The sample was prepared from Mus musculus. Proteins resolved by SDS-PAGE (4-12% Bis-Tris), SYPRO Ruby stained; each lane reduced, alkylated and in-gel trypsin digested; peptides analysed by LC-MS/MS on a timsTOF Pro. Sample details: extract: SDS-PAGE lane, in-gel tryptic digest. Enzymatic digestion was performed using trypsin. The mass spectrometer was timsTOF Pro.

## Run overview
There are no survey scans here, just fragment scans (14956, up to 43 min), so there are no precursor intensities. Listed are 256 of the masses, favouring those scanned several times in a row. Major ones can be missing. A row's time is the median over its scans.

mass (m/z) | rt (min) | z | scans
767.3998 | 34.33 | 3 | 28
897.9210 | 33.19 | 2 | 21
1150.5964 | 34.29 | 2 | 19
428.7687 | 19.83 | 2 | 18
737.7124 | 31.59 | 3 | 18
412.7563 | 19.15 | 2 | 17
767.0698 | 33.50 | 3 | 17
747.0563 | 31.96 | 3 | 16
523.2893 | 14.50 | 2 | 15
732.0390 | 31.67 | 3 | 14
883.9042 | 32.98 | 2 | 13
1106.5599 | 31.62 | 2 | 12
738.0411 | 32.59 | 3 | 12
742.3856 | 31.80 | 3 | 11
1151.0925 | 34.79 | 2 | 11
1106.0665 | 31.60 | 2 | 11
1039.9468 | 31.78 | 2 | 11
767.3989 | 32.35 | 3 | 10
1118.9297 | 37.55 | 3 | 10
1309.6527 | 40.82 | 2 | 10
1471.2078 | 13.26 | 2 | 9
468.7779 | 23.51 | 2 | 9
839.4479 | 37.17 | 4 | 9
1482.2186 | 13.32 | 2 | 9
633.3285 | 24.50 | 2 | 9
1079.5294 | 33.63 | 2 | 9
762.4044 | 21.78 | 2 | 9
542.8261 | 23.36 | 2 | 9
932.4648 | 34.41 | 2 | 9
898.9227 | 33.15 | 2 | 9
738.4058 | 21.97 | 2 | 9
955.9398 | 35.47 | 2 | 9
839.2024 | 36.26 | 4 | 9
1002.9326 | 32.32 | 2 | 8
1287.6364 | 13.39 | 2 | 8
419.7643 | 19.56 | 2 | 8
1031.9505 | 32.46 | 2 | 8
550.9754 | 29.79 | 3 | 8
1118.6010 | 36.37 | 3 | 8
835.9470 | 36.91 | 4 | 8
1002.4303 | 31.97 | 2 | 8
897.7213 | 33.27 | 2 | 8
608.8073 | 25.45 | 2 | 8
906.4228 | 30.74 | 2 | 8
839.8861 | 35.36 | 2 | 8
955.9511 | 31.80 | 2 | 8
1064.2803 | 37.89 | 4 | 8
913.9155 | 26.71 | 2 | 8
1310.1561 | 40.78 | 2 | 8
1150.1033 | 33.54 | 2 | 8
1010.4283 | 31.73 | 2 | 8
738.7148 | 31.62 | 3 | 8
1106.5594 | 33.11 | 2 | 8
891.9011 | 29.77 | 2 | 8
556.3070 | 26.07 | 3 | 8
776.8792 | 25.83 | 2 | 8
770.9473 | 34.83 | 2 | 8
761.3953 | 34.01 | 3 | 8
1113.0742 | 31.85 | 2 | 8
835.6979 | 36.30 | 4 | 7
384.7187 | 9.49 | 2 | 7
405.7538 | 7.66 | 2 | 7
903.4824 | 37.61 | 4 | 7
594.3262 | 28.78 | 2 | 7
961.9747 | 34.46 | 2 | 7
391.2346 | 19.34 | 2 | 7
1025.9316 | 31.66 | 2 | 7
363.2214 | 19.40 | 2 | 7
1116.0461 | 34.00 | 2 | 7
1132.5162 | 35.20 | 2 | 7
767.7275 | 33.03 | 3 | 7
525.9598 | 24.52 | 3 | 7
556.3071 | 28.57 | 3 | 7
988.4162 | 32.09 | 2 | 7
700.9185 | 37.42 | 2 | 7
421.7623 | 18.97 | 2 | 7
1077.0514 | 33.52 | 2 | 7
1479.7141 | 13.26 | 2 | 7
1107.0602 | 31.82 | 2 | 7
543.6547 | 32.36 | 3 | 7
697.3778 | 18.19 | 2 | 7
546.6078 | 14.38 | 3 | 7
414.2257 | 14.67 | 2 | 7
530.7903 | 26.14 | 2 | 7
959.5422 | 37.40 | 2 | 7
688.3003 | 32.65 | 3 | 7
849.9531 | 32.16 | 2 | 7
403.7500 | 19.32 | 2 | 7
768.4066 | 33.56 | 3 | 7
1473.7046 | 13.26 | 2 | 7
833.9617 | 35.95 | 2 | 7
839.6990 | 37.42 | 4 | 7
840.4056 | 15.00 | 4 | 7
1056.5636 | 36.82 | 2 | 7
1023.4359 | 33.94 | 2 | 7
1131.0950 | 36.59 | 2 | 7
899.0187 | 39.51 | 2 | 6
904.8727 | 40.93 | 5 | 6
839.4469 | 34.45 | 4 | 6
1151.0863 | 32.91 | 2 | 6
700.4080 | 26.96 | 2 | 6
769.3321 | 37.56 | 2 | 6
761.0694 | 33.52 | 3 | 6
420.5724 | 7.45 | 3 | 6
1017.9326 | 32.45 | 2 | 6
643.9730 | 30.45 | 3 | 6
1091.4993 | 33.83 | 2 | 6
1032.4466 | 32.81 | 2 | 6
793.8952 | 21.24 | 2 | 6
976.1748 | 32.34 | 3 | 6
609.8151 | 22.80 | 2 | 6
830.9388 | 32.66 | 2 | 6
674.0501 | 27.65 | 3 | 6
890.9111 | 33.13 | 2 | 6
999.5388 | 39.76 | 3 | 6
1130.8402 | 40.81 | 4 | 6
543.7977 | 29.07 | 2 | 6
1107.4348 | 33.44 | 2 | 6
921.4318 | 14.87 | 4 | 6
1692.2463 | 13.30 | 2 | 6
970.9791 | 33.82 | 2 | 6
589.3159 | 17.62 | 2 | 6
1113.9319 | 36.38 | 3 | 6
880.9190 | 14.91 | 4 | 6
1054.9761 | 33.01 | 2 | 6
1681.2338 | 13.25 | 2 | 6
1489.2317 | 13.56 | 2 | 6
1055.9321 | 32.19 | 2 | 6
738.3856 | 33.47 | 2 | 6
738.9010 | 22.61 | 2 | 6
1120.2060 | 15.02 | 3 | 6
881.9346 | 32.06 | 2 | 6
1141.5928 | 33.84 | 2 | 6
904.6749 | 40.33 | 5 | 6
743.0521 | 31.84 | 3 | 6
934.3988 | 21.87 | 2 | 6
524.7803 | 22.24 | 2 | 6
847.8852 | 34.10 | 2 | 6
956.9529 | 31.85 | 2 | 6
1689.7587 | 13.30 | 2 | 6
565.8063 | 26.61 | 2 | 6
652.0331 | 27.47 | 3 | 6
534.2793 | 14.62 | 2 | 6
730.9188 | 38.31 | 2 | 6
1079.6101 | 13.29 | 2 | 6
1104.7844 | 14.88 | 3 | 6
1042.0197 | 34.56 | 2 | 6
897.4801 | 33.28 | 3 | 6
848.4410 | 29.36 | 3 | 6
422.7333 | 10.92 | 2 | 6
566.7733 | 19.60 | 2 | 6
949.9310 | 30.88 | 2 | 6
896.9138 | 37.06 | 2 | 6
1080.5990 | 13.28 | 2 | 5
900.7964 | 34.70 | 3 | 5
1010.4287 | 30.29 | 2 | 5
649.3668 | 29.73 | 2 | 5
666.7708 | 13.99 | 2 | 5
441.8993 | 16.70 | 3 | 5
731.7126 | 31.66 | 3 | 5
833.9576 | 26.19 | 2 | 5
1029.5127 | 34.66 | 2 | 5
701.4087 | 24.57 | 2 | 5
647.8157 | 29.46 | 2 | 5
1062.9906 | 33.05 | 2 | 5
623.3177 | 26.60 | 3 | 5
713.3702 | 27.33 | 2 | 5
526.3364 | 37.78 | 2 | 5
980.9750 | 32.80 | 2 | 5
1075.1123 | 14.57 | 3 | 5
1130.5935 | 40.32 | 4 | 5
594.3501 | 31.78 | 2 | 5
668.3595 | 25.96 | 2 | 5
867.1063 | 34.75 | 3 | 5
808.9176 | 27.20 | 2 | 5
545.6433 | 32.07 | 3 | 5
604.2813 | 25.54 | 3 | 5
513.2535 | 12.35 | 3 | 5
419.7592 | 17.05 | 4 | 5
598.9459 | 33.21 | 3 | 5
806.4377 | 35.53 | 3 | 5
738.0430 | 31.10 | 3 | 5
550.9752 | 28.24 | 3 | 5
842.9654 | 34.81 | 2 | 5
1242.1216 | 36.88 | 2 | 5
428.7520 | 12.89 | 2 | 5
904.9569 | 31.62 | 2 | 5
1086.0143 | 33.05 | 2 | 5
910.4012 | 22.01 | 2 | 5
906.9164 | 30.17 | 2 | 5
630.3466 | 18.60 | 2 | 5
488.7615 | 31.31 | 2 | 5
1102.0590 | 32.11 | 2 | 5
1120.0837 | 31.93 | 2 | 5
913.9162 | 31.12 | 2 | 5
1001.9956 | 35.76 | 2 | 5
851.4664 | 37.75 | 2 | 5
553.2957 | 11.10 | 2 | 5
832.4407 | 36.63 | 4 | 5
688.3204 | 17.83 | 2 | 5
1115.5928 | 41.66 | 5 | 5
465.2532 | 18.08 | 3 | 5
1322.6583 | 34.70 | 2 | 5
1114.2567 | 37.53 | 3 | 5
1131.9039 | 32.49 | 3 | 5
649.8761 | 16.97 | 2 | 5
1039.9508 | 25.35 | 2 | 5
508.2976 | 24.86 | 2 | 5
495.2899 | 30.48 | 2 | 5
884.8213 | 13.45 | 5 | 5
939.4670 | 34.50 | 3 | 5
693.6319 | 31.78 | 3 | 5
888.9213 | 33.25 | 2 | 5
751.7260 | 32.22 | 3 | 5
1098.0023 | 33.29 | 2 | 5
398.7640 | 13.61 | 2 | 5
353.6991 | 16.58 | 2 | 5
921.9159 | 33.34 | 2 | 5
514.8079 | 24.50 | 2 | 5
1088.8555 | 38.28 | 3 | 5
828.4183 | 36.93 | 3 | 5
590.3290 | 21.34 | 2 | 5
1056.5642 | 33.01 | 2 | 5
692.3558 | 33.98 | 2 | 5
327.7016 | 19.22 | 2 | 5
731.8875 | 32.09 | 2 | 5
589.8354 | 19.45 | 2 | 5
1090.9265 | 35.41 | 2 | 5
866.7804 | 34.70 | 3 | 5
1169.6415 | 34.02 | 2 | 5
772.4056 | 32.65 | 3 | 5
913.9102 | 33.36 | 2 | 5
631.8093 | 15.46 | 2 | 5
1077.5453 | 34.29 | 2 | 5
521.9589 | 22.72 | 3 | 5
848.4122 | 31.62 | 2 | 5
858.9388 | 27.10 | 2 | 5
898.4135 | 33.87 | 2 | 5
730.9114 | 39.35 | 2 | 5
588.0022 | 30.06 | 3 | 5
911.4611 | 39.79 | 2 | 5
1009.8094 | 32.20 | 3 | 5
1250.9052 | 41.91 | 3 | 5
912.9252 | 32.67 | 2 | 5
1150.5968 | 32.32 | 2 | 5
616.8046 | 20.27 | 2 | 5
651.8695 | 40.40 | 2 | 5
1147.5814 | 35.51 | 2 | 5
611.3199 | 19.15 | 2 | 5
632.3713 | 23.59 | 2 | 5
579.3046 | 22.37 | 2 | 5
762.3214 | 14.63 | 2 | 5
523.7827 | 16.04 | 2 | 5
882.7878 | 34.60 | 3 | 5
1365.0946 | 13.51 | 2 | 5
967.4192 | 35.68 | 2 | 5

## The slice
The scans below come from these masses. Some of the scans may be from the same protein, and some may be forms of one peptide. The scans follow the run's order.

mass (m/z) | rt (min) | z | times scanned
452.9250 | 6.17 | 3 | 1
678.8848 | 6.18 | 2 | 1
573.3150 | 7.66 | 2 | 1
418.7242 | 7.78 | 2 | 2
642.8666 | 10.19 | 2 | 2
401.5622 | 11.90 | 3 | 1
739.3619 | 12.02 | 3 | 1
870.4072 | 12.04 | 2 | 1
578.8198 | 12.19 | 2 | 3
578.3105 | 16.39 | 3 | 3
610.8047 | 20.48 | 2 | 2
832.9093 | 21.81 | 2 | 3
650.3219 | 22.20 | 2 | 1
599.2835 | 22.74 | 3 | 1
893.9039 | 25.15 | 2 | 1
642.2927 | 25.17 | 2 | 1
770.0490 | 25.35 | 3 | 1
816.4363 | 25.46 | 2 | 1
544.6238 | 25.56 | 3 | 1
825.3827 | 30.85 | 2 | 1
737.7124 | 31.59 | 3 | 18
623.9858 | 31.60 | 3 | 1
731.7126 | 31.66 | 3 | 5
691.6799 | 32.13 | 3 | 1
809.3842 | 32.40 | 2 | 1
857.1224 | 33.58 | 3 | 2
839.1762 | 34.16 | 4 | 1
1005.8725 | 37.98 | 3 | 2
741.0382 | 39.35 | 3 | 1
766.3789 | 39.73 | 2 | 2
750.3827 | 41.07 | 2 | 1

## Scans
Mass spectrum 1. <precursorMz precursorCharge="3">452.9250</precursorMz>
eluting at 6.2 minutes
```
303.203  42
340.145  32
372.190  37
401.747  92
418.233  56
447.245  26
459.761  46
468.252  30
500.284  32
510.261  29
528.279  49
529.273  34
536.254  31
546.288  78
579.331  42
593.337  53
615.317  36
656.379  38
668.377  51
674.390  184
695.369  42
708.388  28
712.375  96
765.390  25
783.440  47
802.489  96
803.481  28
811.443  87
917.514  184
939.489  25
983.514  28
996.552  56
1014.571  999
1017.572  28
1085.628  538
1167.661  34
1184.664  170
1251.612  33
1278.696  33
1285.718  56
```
Peptide call: ATVAPDKKQDVGK
Match confidence: 99%
Also possible: n/a
From: Bifunctional glutamate/proline--tRNA ligase (Eprs1, Q8CGC7)
Annotation: 303.203 y3; 372.190 internal-KQD; 401.747 y7++; 418.233 y4; 447.245 precursor-NH3+++; 500.284 internal-DKKQ; 528.279 y5-H2O; 529.273 y5-NH3; 546.288 y5; 656.379 y6-H2O; 674.390 y6; 802.489 y7; 917.514 y8; 996.552 y9-H2O; 1014.571 y9; 1167.661 y11-NH3; 1184.664 y11; 1285.718 y12

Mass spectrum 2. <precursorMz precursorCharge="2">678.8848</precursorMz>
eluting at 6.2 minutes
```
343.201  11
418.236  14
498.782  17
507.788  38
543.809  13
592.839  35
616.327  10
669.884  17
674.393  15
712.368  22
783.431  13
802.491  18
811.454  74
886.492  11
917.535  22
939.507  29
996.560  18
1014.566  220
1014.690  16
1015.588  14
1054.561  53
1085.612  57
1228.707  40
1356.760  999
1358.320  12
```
The same neutral mass as scan 1, at another charge and at about the same time. Shared peaks include scan 1's y4, y6, y7 and y9.
Peptide call: ATVAPDKKQDVGK
Match confidence: 99%
Also possible: n/a
From: Bifunctional glutamate/proline--tRNA ligase (Eprs1, Q8CGC7)
Annotation: 343.201 b4; 418.236 y4; 498.782 y9-H2O++; 507.788 y9++; 592.839 y11++; 669.884 precursor-H2O++; 674.393 y6; 712.368 internal-PDKKQD; 802.491 y7; 811.454 b8; 996.560 y9-H2O; 1014.566 y9; 1054.561 b10; 1085.612 y10; 1356.760 precursor

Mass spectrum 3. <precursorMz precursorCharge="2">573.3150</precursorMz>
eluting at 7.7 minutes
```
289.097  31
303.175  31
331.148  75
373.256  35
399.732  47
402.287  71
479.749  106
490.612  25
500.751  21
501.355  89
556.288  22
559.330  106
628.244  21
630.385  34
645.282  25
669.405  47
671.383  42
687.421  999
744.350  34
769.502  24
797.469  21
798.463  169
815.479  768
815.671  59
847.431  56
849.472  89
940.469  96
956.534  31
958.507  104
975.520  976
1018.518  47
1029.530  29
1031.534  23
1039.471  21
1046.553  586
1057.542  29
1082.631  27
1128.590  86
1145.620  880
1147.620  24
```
Peptide call: VAC(+57.02)QGEVVRK
Match confidence: 99%
Also possible: n/a
From: Bifunctional glutamate/proline--tRNA ligase (Eprs1, Q8CGC7)
Annotation: 289.097 internal-C(+57.02)Q; 331.148 b3; 399.732 y7-NH3++; 402.287 y3; 479.749 y8-NH3++; 501.355 y4; 628.244 b6-NH3; 645.282 b6; 669.405 y6-H2O; 687.421 y6; 744.350 b7; 797.469 y7-H2O; 798.463 y7-NH3; 815.479 y7; 975.520 y8; 1029.530 y9-NH3; 1046.553 y9; 1145.620 precursor

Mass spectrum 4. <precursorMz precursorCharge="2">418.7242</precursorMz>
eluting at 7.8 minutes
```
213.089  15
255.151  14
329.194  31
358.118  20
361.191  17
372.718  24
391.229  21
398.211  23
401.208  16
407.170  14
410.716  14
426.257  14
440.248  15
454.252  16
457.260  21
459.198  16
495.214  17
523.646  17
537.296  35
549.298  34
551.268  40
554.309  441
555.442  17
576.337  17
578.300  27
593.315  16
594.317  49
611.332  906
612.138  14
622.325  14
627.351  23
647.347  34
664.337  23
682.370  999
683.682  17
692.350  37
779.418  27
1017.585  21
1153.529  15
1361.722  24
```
Peptide call: GPAGPQGPR
Match confidence: 99%
Also possible: n/a
From: Collagen alpha-1(I) chain (Col1a1, P11087)
Annotation: 255.151 y2-NH3; 329.194 y3; 457.260 y4; 554.309 y5; 611.332 y6; 682.370 y7; 779.418 y8

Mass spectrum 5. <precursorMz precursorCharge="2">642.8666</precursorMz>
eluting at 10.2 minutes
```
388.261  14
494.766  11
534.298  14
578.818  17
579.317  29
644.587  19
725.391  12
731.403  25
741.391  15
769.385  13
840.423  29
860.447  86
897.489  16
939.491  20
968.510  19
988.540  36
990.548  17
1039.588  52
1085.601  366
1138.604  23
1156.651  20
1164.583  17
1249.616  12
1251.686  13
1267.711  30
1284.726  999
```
Peptide call: KAPKEDIDAAVK
Match confidence: 99%
Also possible: n/a
From: Bifunctional glutamate/proline--tRNA ligase (Eprs1, Q8CGC7)
Annotation: 388.261 y4; 494.766 y9++; 534.298 y10-H2O++; 578.818 y11++; 731.403 y7; 860.447 y8; 897.489 b8; 968.510 b9; 988.540 y9; 1085.601 y10; 1138.604 b11; 1156.651 y11; 1284.726 precursor

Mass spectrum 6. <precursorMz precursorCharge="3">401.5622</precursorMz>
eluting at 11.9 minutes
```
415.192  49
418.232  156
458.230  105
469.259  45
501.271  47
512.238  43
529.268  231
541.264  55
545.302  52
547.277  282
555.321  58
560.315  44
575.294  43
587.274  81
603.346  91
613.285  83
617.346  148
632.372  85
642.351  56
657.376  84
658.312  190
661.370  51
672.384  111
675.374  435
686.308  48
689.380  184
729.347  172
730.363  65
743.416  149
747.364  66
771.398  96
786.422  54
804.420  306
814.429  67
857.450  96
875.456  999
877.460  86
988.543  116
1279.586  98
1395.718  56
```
Peptide call: LTIAEKEAEAK
Match confidence: 99%
Also possible: n/a
From: Bifunctional glutamate/proline--tRNA ligase (Eprs1, Q8CGC7)
Annotation: 418.232 y4; 458.230 internal-AEKE; 529.268 y5-H2O; 545.302 y10++; 547.277 y5; 675.374 y6; 804.420 y7; 857.450 y8-H2O; 875.456 y8; 988.543 y9

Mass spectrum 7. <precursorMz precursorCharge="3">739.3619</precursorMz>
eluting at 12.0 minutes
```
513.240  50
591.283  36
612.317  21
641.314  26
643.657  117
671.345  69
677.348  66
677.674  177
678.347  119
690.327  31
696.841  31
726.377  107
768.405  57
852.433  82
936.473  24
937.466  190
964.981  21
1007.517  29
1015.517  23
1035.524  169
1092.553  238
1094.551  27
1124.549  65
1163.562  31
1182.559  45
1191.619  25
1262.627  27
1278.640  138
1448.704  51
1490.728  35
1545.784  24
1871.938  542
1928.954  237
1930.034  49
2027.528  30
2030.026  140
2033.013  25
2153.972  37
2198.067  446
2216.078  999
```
Peptide call: GETGPAGRP(+15.99)GEVGPP(+15.99)GPP(+15.99)GPAGEK
Match confidence: 35%
Also possible: n/a
From: Collagen alpha-1(I) chain (Col1a1, P11087), if the peptide is right
Annotation: 513.240 b6; 591.283 b13++; 671.345 y7; 677.348 y22+++; 726.377 b8; 768.405 y8; 852.433 y18++; 936.473 y20++; 964.981 y21++; 1015.517 y22++; 1035.524 y11; 1092.553 y12; 1124.549 b12; 1163.562 b13-H2O; 1191.619 y13; 1278.640 b14; 1448.704 b16; 1490.728 y16; 1871.938 y20; 1928.954 y21; 2030.026 y22; 2216.078 precursor

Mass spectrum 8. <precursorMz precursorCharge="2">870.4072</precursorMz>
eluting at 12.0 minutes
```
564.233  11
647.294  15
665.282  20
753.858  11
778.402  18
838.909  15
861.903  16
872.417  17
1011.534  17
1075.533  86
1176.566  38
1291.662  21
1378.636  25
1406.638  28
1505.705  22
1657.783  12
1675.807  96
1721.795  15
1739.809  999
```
Peptide call: AYVDDTPAEQM(+15.99)KAER
Match confidence: 90%
Also possible: n/a
From: Bifunctional glutamate/proline--tRNA ligase (Eprs1, Q8CGC7)
Annotation: 564.233 b5; 665.282 b6; 778.402 y6; 861.903 precursor-NH3++; 1011.534 y9-CH4SO; 1075.533 y9; 1176.566 y10; 1406.638 y12; 1505.705 y13; 1739.809 precursor

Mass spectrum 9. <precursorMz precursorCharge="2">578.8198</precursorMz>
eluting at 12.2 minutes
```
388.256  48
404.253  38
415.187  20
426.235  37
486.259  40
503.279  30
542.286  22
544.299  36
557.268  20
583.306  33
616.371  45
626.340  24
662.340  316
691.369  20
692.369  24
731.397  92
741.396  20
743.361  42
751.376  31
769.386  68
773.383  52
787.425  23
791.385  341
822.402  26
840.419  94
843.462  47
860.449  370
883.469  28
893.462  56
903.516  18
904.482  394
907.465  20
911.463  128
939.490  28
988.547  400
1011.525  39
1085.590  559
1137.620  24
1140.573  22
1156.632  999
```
Against scan 5, this peptide measures about 128.09 Da lighter. The peaks in common include that scan's y4, y7, y8, y9 and y10. Shifted by that mass: scan 5's b8 to 769.386 (b7 here), b9 to 840.419 (b8 here).
Peptide call: APKEDIDAAVK
Match confidence: 99%
Also possible: n/a
From: Bifunctional glutamate/proline--tRNA ligase (Eprs1, Q8CGC7)
Annotation: 388.256 y4; 415.187 internal-DIDA; 426.235 b4; 486.259 y5-NH3; 503.279 y5; 616.371 y6; 731.397 y7; 751.376 b7-H2O; 769.386 b7; 822.402 b8-H2O; 840.419 b8; 860.449 y8; 911.463 b9; 988.547 y9; 1085.590 y10; 1156.632 precursor

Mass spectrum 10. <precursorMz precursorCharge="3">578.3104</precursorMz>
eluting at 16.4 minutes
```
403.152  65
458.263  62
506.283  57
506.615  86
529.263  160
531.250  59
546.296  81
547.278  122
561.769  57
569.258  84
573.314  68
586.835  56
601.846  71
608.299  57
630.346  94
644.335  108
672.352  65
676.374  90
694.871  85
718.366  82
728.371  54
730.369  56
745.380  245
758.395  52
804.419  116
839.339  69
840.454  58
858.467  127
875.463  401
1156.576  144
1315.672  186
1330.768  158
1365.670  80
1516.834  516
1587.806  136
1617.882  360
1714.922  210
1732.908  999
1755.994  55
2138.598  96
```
Relative to scan 6, the neutral mass is about 530.24 Da heavier. Shared peaks include scan 6's y5, y7 and y8.
Peptide call: DTGEKLTIAEKEAEAK
Match confidence: 99%
Also possible: n/a
From: Bifunctional glutamate/proline--tRNA ligase (Eprs1, Q8CGC7)
Annotation: 403.152 b4; 506.283 y14+++; 506.615 y14+++ iso1; 529.263 y5-H2O; 531.250 b5; 547.278 y5; 601.846 y11++; 644.335 b6; 745.380 b7; 758.395 b14++; 804.419 y7; 840.454 b8-H2O; 858.467 b8; 875.463 y8; 1315.672 b12; 1330.768 y12; 1516.834 y14; 1617.882 y15; 1732.908 precursor

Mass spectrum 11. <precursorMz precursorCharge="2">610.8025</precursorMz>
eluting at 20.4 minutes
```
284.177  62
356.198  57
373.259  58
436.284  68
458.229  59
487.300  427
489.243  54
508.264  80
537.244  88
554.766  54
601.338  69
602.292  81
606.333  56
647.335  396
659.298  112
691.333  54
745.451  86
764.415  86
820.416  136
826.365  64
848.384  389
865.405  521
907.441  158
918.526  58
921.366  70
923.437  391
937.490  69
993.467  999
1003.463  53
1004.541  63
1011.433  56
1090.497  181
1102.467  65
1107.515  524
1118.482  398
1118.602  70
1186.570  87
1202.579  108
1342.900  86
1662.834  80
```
Peptide call: LNQW(+31.99)C(+57.02)NVVR
Match confidence: 90%
Also possible: n/a
From: Bifunctional glutamate/proline--tRNA ligase (Eprs1, Q8CGC7)
Annotation: 356.198 b3; 373.259 y3; 487.300 y4; 602.292 precursor-NH3++; 647.335 y5; 848.384 y6-NH3; 865.405 y6; 993.467 y7; 1107.515 y8

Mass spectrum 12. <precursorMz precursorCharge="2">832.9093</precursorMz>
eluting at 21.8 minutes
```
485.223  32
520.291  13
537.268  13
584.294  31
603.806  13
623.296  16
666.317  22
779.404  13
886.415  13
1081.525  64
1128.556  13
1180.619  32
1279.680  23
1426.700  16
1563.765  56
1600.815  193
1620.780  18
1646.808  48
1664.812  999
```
Peptide call: THM(+15.99)VVSNTLEDFQK
Match confidence: 99%
Also possible: n/a
From: Bifunctional glutamate/proline--tRNA ligase (Eprs1, Q8CGC7)
Annotation: 485.223 b4; 520.291 b5-CH4SO; 537.268 y4; 584.294 b5; 666.317 y5; 779.404 y6; 886.415 b8; 1081.525 y9; 1128.556 b10; 1279.680 y11; 1426.700 y12; 1563.765 y13; 1664.812 precursor

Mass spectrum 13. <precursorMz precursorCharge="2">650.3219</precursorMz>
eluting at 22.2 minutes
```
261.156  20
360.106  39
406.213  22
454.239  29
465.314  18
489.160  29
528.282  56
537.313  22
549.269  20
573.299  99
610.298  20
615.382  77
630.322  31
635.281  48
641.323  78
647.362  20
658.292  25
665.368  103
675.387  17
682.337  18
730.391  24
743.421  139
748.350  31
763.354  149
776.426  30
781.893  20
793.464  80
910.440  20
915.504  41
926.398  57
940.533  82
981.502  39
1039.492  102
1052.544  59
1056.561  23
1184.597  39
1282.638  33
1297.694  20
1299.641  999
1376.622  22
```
Peptide call: DEDFKQYINK
Match confidence: 99%
Also possible: n/a
From: Bifunctional glutamate/proline--tRNA ligase (Eprs1, Q8CGC7)
Annotation: 261.156 y2; 360.106 b3; 489.160 b4-H2O; 528.282 y8++; 537.313 y4; 635.281 b5; 641.323 precursor-H2O++; 665.368 y5; 776.426 y6-NH3; 793.464 y6; 926.398 b7; 940.533 y7; 1039.492 b8; 1184.597 y9; 1299.641 precursor

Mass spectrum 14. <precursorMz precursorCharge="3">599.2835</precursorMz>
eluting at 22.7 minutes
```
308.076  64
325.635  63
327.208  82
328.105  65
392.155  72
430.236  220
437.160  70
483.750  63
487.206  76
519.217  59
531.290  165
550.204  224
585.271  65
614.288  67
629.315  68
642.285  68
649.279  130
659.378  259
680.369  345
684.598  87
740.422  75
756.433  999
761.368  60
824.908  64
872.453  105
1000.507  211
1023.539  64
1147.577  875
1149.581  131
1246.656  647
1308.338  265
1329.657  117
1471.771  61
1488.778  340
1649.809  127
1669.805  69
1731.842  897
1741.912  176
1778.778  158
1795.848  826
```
Peptide call: M(+15.99)C(+57.02)EIVFEDPKTPGEK
Match confidence: 99%
Also possible: n/a
From: Bifunctional glutamate/proline--tRNA ligase (Eprs1, Q8CGC7)
Annotation: 308.076 b2; 327.208 internal-PKT; 430.236 y4; 531.290 y5; 550.204 b4; 649.279 b5; 659.378 y6; 680.369 y12++; 756.433 y7; 824.908 y14++; 1000.507 y9; 1147.577 y10; 1246.656 y11; 1488.778 y13; 1795.848 precursor

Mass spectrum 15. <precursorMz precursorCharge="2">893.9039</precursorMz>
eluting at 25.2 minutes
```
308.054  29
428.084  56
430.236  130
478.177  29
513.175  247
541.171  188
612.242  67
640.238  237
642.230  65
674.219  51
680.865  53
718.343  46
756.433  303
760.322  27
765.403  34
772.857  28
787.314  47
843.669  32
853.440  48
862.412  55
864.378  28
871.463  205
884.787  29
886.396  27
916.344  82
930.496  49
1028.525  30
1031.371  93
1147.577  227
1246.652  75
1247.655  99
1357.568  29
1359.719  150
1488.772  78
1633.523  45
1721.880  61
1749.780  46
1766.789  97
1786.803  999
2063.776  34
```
Compared with scan 14, this peptide measures about 9.04 Da lighter. The peaks in common include that scan's y4, y7, y10, y11 and y13. Moved by the same mass: that scan's b4 to 541.171, b5 to 640.238.
Peptide call: M(+15.99)C(+47.98)EIVFEDPKTPGEK
Match confidence: 90%
Also possible: n/a
From: Bifunctional glutamate/proline--tRNA ligase (Eprs1, Q8CGC7)
Annotation: 428.084 b3; 430.236 y4; 513.175 a4; 541.171 b4; 612.242 a5; 640.238 b5; 756.433 y7; 787.314 b6; 853.440 y8-H2O; 871.463 y8; 916.344 b7; 1031.371 b8; 1147.577 y10; 1246.652 y11; 1247.655 y11 iso1; 1357.568 b11; 1359.719 y12; 1488.772 y13; 1786.803 precursor

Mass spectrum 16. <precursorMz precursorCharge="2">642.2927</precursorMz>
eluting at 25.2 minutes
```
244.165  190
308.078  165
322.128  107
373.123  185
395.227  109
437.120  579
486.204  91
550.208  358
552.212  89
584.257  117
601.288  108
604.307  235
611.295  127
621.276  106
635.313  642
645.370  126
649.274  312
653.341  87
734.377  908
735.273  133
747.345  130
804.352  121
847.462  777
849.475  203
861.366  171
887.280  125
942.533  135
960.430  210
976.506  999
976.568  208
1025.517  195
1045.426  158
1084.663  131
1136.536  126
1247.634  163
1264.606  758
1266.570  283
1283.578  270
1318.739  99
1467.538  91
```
Relative to scan 14, the neutral mass is about 512.26 Da lighter. Shared peaks include scan 14's b2, b4 and b5. Moved by the same mass: scan 14's y10 to 635.313 (y5 here), y13 to 976.506 (y8 here).
Peptide call: M(+15.99)C(+57.02)EIVFEDPK
Match confidence: 99%
Also possible: n/a
From: Bifunctional glutamate/proline--tRNA ligase (Eprs1, Q8CGC7)
Annotation: 244.165 y2; 308.078 b2; 373.123 b3-CH4SO; 437.120 b3; 486.204 b4-CH4SO; 550.208 b4; 621.276 a5; 635.313 y5; 649.274 b5; 734.377 y6; 847.462 y7; 976.506 y8; 1136.536 y9; 1283.578 precursor

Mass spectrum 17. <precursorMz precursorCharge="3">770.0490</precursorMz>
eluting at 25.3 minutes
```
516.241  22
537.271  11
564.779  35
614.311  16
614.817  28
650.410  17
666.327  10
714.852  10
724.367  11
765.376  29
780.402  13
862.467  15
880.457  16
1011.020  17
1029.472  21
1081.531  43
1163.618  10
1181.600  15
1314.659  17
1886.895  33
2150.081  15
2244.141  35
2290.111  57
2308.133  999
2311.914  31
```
Compared with scan 12, this peptide measures about 643.32 Da heavier. The peaks in common include that scan's y4, y5 and y9.
Peptide call: ASEDLKTHM(+15.99)VVSNTLEDFQK
Match confidence: 99%
Also possible: n/a
From: Bifunctional glutamate/proline--tRNA ligase (Eprs1, Q8CGC7)
Annotation: 516.241 b5; 537.271 y4; 564.779 b10++; 614.311 b11++; 666.327 y5; 714.852 b13++; 765.376 b14++; 880.457 y7; 1011.020 y17++; 1029.472 b9; 1081.531 y9; 1163.618 b11-CH4SO; 1314.659 b12; 1886.895 b17; 2150.081 y18; 2308.133 precursor

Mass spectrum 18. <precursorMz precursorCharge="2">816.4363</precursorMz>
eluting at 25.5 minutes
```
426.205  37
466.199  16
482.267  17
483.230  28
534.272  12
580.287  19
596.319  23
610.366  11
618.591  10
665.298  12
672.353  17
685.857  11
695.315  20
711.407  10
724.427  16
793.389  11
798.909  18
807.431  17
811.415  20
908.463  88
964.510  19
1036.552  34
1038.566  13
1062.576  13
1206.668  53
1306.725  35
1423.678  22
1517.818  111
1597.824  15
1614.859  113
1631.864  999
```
Peptide call: NPDVGLKPVW(+31.99)YSPK
Match confidence: 35%
Also possible: n/a
From: Bifunctional glutamate/proline--tRNA ligase (Eprs1, Q8CGC7), if the peptide is right
Annotation: 426.205 b4; 466.199 b5-NH3; 482.267 internal-PDVGL; 483.230 b5; 610.366 internal-PDVGLK; 665.298 internal-PVW(+31.99)YS; 695.315 y5-NH3; 807.431 precursor-H2O++; 811.415 y6; 908.463 y7; 1036.552 y8; 1206.668 y10; 1517.818 y13; 1631.864 precursor

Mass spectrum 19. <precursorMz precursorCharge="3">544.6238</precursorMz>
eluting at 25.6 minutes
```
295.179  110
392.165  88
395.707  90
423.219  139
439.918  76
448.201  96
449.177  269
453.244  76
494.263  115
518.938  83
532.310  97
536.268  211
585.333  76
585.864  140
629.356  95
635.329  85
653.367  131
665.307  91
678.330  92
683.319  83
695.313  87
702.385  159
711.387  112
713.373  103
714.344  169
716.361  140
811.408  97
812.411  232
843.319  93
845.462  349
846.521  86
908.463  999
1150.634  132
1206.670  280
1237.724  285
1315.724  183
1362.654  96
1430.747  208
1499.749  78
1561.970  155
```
Peptide call: NPDVGLKPVW(+31.99)YSPK
Match confidence: 40%
Also possible: n/a
From: Bifunctional glutamate/proline--tRNA ligase (Eprs1, Q8CGC7), if the peptide is right
Annotation: 494.263 y4; 653.367 y11++; 695.313 y5-NH3; 702.385 y12-NH3++; 811.408 y6; 908.463 y7; 1206.670 y10

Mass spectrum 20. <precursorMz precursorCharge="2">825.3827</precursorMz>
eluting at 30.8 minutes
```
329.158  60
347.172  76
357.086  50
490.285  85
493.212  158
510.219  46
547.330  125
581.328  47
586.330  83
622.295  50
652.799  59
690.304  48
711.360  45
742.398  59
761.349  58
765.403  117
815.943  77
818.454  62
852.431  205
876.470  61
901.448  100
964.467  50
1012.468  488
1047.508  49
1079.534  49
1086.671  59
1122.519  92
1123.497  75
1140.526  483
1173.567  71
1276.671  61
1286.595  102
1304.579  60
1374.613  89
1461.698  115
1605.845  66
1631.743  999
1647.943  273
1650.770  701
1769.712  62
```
Peptide call: QFAYQC(+57.02)SW(+31.99)GLTTR
Match confidence: 90%
Also possible: n/a
From: Bifunctional glutamate/proline--tRNA ligase (Eprs1, Q8CGC7)
Annotation: 329.158 b3-H2O; 347.172 b3; 493.212 b4-NH3; 547.330 y5; 761.349 y12++; 765.403 y6; 852.431 y7; 1012.468 y8; 1122.519 y9-H2O; 1123.497 y9-NH3; 1140.526 y9; 1374.613 y11

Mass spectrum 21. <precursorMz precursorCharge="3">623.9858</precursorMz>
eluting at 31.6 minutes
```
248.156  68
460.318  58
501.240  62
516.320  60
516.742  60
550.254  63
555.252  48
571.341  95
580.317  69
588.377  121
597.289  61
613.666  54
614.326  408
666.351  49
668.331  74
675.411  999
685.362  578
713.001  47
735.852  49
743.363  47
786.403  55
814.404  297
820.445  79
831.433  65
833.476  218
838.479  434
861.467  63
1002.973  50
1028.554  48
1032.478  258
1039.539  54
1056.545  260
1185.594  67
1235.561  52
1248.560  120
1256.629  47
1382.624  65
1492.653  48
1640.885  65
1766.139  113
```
Peptide call: KEENLAEW(+31.99)YSQVITK
Match confidence: 90%
Also possible: n/a
From: Bifunctional glutamate/proline--tRNA ligase (Eprs1, Q8CGC7)
Annotation: 460.318 y4; 501.240 b4; 516.742 b8++; 588.377 y5; 597.289 b5-NH3; 614.326 b5; 668.331 b6-NH3; 675.411 y6; 685.362 b6; 814.404 b7; 838.479 y7; 1032.478 b8; 1056.545 y8; 1185.594 y9; 1256.629 y10

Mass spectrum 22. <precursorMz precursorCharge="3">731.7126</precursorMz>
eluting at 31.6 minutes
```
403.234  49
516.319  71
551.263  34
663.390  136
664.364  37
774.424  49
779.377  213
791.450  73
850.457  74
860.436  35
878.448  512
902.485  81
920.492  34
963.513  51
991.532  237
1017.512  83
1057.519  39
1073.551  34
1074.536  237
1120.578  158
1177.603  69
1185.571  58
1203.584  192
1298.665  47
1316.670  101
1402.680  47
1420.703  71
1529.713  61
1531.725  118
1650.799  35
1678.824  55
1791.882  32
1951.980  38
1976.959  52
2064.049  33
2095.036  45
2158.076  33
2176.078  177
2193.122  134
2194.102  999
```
Peptide call: LGEHNIDVLEGNE(-18.01)QFINAAK
Match confidence: 65%
Also possible: LGEHNIDVLE(-18.01)GNEQFINAAK 10%
The peaks do not settle the modification site.
From: Trypsin (P00761, Sus scrofa), a common contaminant, if the peptide is right
Annotation, taking the likeliest candidate: 403.234 y4; 516.319 y5; 551.263 b5; 663.390 y6; 774.424 y7-NH3; 779.377 b7; 791.450 y7; 850.457 a8; 860.436 b8-H2O; 878.448 b8; 902.485 y8; 991.532 b9; 1073.551 y10; 1120.578 b10; 1177.603 b11; 1185.571 y11-NH3; 1402.680 b13; 2193.122 precursor

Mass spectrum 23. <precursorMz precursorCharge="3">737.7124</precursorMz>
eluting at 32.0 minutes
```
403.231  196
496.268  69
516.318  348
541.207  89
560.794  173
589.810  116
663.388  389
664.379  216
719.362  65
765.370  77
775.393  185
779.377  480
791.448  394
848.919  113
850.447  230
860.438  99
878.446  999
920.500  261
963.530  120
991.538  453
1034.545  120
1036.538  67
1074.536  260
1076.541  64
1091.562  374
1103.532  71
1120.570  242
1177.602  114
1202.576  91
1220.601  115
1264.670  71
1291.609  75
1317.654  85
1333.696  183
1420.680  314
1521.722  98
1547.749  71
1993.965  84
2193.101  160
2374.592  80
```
Peptide call: LGEHNIDVLEGNEQFINAAK
Match confidence: 99%
Also possible: n/a
From: Trypsin (P00761, Sus scrofa), a common contaminant
Annotation: 403.231 y4; 496.268 b9++; 516.318 y5; 560.794 b10++; 663.388 y6; 765.370 y14-H2O++; 779.377 b7; 791.448 y7; 850.447 a8; 860.438 b8-H2O; 878.446 b8; 920.500 y8; 963.530 a9; 991.538 b9; 1034.545 y9; 1074.536 y10-NH3; 1091.562 y10; 1103.532 b10-NH3; 1120.570 b10; 1177.602 b11; 1202.576 y11-H2O; 1220.601 y11; 1291.609 b12; 1333.696 y12; 1420.680 b13; 1547.749 y14; 1993.965 b18

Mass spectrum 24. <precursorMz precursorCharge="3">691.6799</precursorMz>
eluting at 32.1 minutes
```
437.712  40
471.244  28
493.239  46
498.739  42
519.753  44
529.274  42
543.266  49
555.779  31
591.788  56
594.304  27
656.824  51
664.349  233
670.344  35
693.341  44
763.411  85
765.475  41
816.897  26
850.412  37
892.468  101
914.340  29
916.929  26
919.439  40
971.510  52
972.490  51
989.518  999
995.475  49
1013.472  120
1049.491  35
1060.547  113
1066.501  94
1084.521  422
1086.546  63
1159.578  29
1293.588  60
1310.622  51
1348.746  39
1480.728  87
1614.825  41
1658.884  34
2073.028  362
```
Peptide call: EKNHIEDFAPEVAW(+31.99)VTR
Match confidence: 35%
Also possible: n/a
From: Bifunctional glutamate/proline--tRNA ligase (Eprs1, Q8CGC7), if the peptide is right
Annotation: 498.739 b8-NH3++; 664.349 y5; 763.411 y6; 892.468 y7; 971.510 y8-H2O; 972.490 y16++; 989.518 y8; 995.475 b8-H2O; 1013.472 b8; 1060.547 y9; 1066.501 b9-H2O; 1084.521 b9; 1293.588 b11-NH3; 1310.622 b11; 1480.728 b13; 2073.028 precursor

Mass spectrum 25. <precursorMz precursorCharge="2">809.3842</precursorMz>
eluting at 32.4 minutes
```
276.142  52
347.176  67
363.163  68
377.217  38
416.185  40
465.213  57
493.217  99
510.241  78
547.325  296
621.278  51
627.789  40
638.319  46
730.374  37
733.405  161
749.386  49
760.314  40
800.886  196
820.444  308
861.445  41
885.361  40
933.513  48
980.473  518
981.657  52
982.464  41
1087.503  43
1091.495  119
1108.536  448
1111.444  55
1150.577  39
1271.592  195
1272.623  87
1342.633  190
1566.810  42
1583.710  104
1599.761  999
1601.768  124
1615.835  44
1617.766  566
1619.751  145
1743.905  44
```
Relative to scan 20, this peptide measures about 32.00 Da lighter. Recurring here: scan 20's b3 and y5. Shifted by that mass: scan 20's y6 to 733.405, y7 to 820.444, y8 to 980.473, y9 to 1108.536, y11 to 1342.633.
Peptide call: QFAYQC(+57.02)SWGLTTR
Match confidence: 99%
Also possible: n/a
From: Bifunctional glutamate/proline--tRNA ligase (Eprs1, Q8CGC7)
Annotation: 276.142 b2; 347.176 b3; 377.217 y3; 493.217 b4-NH3; 510.241 b4; 547.325 y5; 621.278 b5-NH3; 627.789 y10-NH3++; 733.405 y6; 800.886 precursor-NH3++; 820.444 y7; 885.361 b7; 980.473 y8; 1091.495 y9-NH3; 1108.536 y9; 1111.444 b9-NH3; 1271.592 y10; 1342.633 y11; 1617.766 precursor

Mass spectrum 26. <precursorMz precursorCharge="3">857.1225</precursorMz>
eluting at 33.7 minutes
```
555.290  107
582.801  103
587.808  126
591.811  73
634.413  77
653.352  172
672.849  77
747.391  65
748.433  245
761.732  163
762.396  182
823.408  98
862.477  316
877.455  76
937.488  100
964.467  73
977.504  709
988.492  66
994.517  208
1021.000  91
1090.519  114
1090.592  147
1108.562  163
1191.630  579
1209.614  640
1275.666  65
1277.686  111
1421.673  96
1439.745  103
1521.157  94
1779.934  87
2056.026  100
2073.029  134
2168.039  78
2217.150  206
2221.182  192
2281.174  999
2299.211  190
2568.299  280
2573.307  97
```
Peptide call: AAKIITHPNFNGNTLDNDIM(+15.99)LIK
Match confidence: 90%
Also possible: n/a
From: Trypsin (P00761, Sus scrofa), a common contaminant
Annotation: 587.808 y10-NH3++; 653.352 y11++; 672.849 y12-H2O++; 748.433 y6; 862.477 y7; 977.504 y8; 1090.592 y9; 1191.630 y10; 2073.029 y18; 2281.174 y20-H2O; 2299.211 y20

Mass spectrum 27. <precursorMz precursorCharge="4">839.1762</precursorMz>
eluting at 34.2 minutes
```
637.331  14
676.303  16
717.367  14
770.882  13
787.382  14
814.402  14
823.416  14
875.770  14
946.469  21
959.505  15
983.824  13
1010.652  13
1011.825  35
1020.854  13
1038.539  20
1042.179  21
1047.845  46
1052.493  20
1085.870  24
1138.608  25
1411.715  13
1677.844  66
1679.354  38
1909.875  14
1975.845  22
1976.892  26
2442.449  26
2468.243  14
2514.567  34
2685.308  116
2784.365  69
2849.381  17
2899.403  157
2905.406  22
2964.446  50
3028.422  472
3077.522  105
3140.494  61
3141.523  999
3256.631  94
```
Peptide call: VILEDVAM(+15.99)LHIKPDQFTYTSDHFETIM(+15.99)K
Match confidence: 90%
Also possible: n/a
From: Bifunctional glutamate/proline--tRNA ligase (Eprs1, Q8CGC7)
Annotation: 637.331 y5; 814.402 y27++++; 1020.854 b26+++; 1047.845 y26+++; 1052.493 y17++; 2685.308 y22; 2784.365 y23; 2899.403 y24; 2964.446 y25-CH4SO; 3028.422 y25; 3077.522 y26-CH4SO; 3141.523 y26

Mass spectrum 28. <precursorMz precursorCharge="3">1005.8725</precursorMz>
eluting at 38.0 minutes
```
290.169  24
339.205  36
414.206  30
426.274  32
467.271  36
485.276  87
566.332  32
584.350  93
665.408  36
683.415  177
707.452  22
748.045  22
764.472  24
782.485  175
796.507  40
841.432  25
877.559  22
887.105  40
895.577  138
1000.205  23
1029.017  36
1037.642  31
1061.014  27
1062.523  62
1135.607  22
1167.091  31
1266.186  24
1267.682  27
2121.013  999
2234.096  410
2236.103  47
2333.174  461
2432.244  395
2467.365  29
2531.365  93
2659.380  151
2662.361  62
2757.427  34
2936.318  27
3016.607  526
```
Peptide call: VASVQVVVIPC(+57.02)GITNALSEEDREALM(+15.99)AK
Match confidence: 60%
Also possible: n/a
From: Bifunctional glutamate/proline--tRNA ligase (Eprs1, Q8CGC7), if the peptide is right
Annotation: 339.205 b4-H2O; 426.274 internal-VQVV; 467.271 b5-H2O; 485.276 b5; 566.332 b6-H2O; 584.350 b6; 665.408 b7-H2O; 683.415 b7; 764.472 b8-H2O; 782.485 b8; 877.559 b9-H2O; 895.577 b9; 1000.205 precursor-NH3+++; 1029.017 y19-CH4SO++; 1061.014 y19++; 1167.091 y21++; 2121.013 y19; 2234.096 y20; 2333.174 y21; 2432.244 y22; 2659.380 y24

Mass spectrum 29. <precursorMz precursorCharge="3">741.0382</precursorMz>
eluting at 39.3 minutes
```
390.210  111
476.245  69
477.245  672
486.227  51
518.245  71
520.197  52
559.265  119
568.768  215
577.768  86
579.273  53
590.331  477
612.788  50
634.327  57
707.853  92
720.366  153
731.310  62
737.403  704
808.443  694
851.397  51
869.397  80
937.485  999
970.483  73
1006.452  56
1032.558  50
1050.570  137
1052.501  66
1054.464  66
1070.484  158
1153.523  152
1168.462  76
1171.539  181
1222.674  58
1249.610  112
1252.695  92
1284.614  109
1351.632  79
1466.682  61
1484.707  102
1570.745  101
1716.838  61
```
Peptide call: EKFAGGDYTTTIEAFISASGR
Match confidence: 90%
Also possible: n/a
From: Bifunctional glutamate/proline--tRNA ligase (Eprs1, Q8CGC7)
Annotation: 390.210 y4; 477.245 y5; 577.768 b11-NH3++; 590.331 y6; 720.366 y7-NH3; 737.403 y7; 808.443 y8; 937.485 y9; 1032.558 y10-H2O; 1050.570 y10; 1070.484 b10; 1153.523 b11-H2O; 1171.539 b11; 1284.614 b12; 1466.682 b14-H2O; 1484.707 b14

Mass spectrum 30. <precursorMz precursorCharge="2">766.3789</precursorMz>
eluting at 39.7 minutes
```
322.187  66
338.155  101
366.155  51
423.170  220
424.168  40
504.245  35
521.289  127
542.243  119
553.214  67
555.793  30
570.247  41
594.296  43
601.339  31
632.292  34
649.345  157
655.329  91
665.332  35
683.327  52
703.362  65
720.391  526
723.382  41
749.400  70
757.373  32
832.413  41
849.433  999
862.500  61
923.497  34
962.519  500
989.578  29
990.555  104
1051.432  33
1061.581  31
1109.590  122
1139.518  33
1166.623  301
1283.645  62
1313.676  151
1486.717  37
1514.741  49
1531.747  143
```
Peptide call: W(+31.99)FGFLEAQQAFR
Match confidence: 90%
Also possible: n/a
From: Bifunctional glutamate/proline--tRNA ligase (Eprs1, Q8CGC7)
Annotation: 322.187 y2; 338.155 a2; 366.155 b2; 423.170 b3; 521.289 y4; 542.243 a4; 570.247 b4; 649.345 y5; 655.329 a5; 683.327 b5; 703.362 y6-NH3; 720.391 y6; 757.373 precursor-H2O++; 832.413 y7-NH3; 849.433 y7; 962.519 y8; 1109.590 y9; 1139.518 b9; 1166.623 y10; 1313.676 y11; 1531.747 precursor

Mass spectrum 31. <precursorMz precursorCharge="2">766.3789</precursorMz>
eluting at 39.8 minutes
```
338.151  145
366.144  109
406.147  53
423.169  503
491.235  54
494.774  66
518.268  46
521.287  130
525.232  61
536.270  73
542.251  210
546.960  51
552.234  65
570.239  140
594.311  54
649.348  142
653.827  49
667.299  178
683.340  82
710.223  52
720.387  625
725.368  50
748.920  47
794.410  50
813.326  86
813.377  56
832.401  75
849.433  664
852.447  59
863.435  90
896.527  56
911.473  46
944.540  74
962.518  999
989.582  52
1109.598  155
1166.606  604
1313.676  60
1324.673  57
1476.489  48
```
Same precursor as scan 30 and at about the same time. Recurring here: that scan's y4, y5, y6, y7, y8, y9, y10 and y11.
Peptide call: W(+31.99)FGFLEAQQAFR
Match confidence: 90%
Also possible: n/a
From: Bifunctional glutamate/proline--tRNA ligase (Eprs1, Q8CGC7)
Annotation: 338.151 a2; 366.144 b2; 423.169 b3; 521.287 y4; 552.234 b4-H2O; 570.239 b4; 649.348 y5; 720.387 y6; 832.401 y7-NH3; 849.433 y7; 962.518 y8; 1109.598 y9; 1166.606 y10; 1313.676 y11

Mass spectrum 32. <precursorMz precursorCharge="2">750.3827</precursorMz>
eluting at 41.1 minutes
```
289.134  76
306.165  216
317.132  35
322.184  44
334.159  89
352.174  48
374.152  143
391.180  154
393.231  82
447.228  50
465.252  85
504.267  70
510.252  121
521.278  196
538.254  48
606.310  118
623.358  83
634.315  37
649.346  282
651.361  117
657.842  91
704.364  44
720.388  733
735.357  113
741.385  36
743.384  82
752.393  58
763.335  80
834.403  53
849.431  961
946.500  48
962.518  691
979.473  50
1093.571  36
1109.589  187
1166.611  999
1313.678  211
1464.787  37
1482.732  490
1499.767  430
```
Against scan 30, the neutral mass is about 31.99 Da lighter. Recurring here: scan 30's y5, y6, y7, y8, y9, y10 and y11. Shifted by that mass: that scan's b2 to 334.159, b3 to 391.180, b4 to 538.254.
Peptide call: WFGFLEAQQAFR
Match confidence: 99%
Also possible: n/a
From: Bifunctional glutamate/proline--tRNA ligase (Eprs1, Q8CGC7)
Annotation: 306.165 a2; 334.159 b2; 391.180 b3; 393.231 y3; 447.228 internal-GFLE; 465.252 internal-FGFL; 504.267 y4-NH3; 510.252 a4; 538.254 b4; 649.346 y5; 720.388 y6; 741.385 precursor-H2O++; 849.431 y7; 962.518 y8; 979.473 b8; 1109.589 y9; 1166.611 y10; 1313.678 y11; 1499.767 precursor

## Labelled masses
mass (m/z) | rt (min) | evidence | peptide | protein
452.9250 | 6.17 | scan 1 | ATVAPDKKQDVGK | Eprs1
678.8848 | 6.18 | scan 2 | ATVAPDKKQDVGK | Eprs1
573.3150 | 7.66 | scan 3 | VAC(+57.02)QGEVVRK | Eprs1
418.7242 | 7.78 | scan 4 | GPAGPQGPR | Col1a1
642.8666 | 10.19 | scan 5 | KAPKEDIDAAVK | Eprs1
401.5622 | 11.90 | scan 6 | LTIAEKEAEAK | Eprs1
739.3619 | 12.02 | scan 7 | GETGPAGRP(+15.99)GEVGPP(+15.99)GPP(+15.99)GPAGEK (only a guess) | Col1a1, if the peptide is right
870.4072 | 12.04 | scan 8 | AYVDDTPAEQM(+15.99)KAER | Eprs1
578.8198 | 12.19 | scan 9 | APKEDIDAAVK | Eprs1
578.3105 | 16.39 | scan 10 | DTGEKLTIAEKEAEAK | Eprs1
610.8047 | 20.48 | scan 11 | LNQW(+31.99)C(+57.02)NVVR | Eprs1
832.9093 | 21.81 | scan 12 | THM(+15.99)VVSNTLEDFQK | Eprs1
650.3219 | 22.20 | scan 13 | DEDFKQYINK | Eprs1
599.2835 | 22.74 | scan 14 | M(+15.99)C(+57.02)EIVFEDPKTPGEK | Eprs1
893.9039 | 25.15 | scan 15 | M(+15.99)C(+47.98)EIVFEDPKTPGEK | Eprs1
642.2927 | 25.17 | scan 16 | M(+15.99)C(+57.02)EIVFEDPK | Eprs1
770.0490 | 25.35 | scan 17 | ASEDLKTHM(+15.99)VVSNTLEDFQK | Eprs1
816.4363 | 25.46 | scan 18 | NPDVGLKPVW(+31.99)YSPK (only a guess) | Eprs1, if the peptide is right
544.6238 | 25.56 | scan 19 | NPDVGLKPVW(+31.99)YSPK (only a guess) | Eprs1, if the peptide is right
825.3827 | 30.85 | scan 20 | QFAYQC(+57.02)SW(+31.99)GLTTR | Eprs1
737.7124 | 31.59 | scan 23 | LGEHNIDVLEGNEQFINAAK | Trypsin (P00761) of Sus scrofa, a contaminant
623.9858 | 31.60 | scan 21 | KEENLAEW(+31.99)YSQVITK | Eprs1
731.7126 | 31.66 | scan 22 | LGEHNIDVLEGNE(-18.01)QFINAAK (uncertain) | Trypsin (P00761) of Sus scrofa, a contaminant, if the peptide is right
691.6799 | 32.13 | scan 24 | EKNHIEDFAPEVAW(+31.99)VTR (only a guess) | Eprs1, if the peptide is right
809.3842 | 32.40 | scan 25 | QFAYQC(+57.02)SWGLTTR | Eprs1
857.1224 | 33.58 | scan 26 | AAKIITHPNFNGNTLDNDIM(+15.99)LIK | Trypsin (P00761) of Sus scrofa, a contaminant
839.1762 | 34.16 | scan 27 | VILEDVAM(+15.99)LHIKPDQFTYTSDHFETIM(+15.99)K | Eprs1
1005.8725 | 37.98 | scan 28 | VASVQVVVIPC(+57.02)GITNALSEEDREALM(+15.99)AK (uncertain) | Eprs1, if the peptide is right
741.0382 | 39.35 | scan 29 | EKFAGGDYTTTIEAFISASGR | Eprs1
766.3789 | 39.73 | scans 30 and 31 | W(+31.99)FGFLEAQQAFR | Eprs1
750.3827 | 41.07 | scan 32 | WFGFLEAQQAFR | Eprs1

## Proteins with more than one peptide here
- Scans 1, 2, 3, 5, 6, 8, 9, 10, 11, 12, 13, 14, 15, 16, 17, 20, 21, 25, 27, 29, 30, 31 and 32: 18 peptides of Bifunctional glutamate/proline--tRNA ligase (Eprs1, Q8CGC7). These scans cover residues 150-161, 174-186, 251-278, 289-303, 638-647, 771-782, 908-917, 1020-1034, 1144-1152, 1214-1234, 1251-1278, 1385-1400 and 1416-1435 of its 1512 residues. Scans 18, 19, 24 and 28 may belong here too.
- Scans 23 and 26: 2 peptides of Trypsin (P00761, Sus scrofa), a common contaminant. These scans cover residues 58-97 of its 231 residues. Scan 22 may belong here too.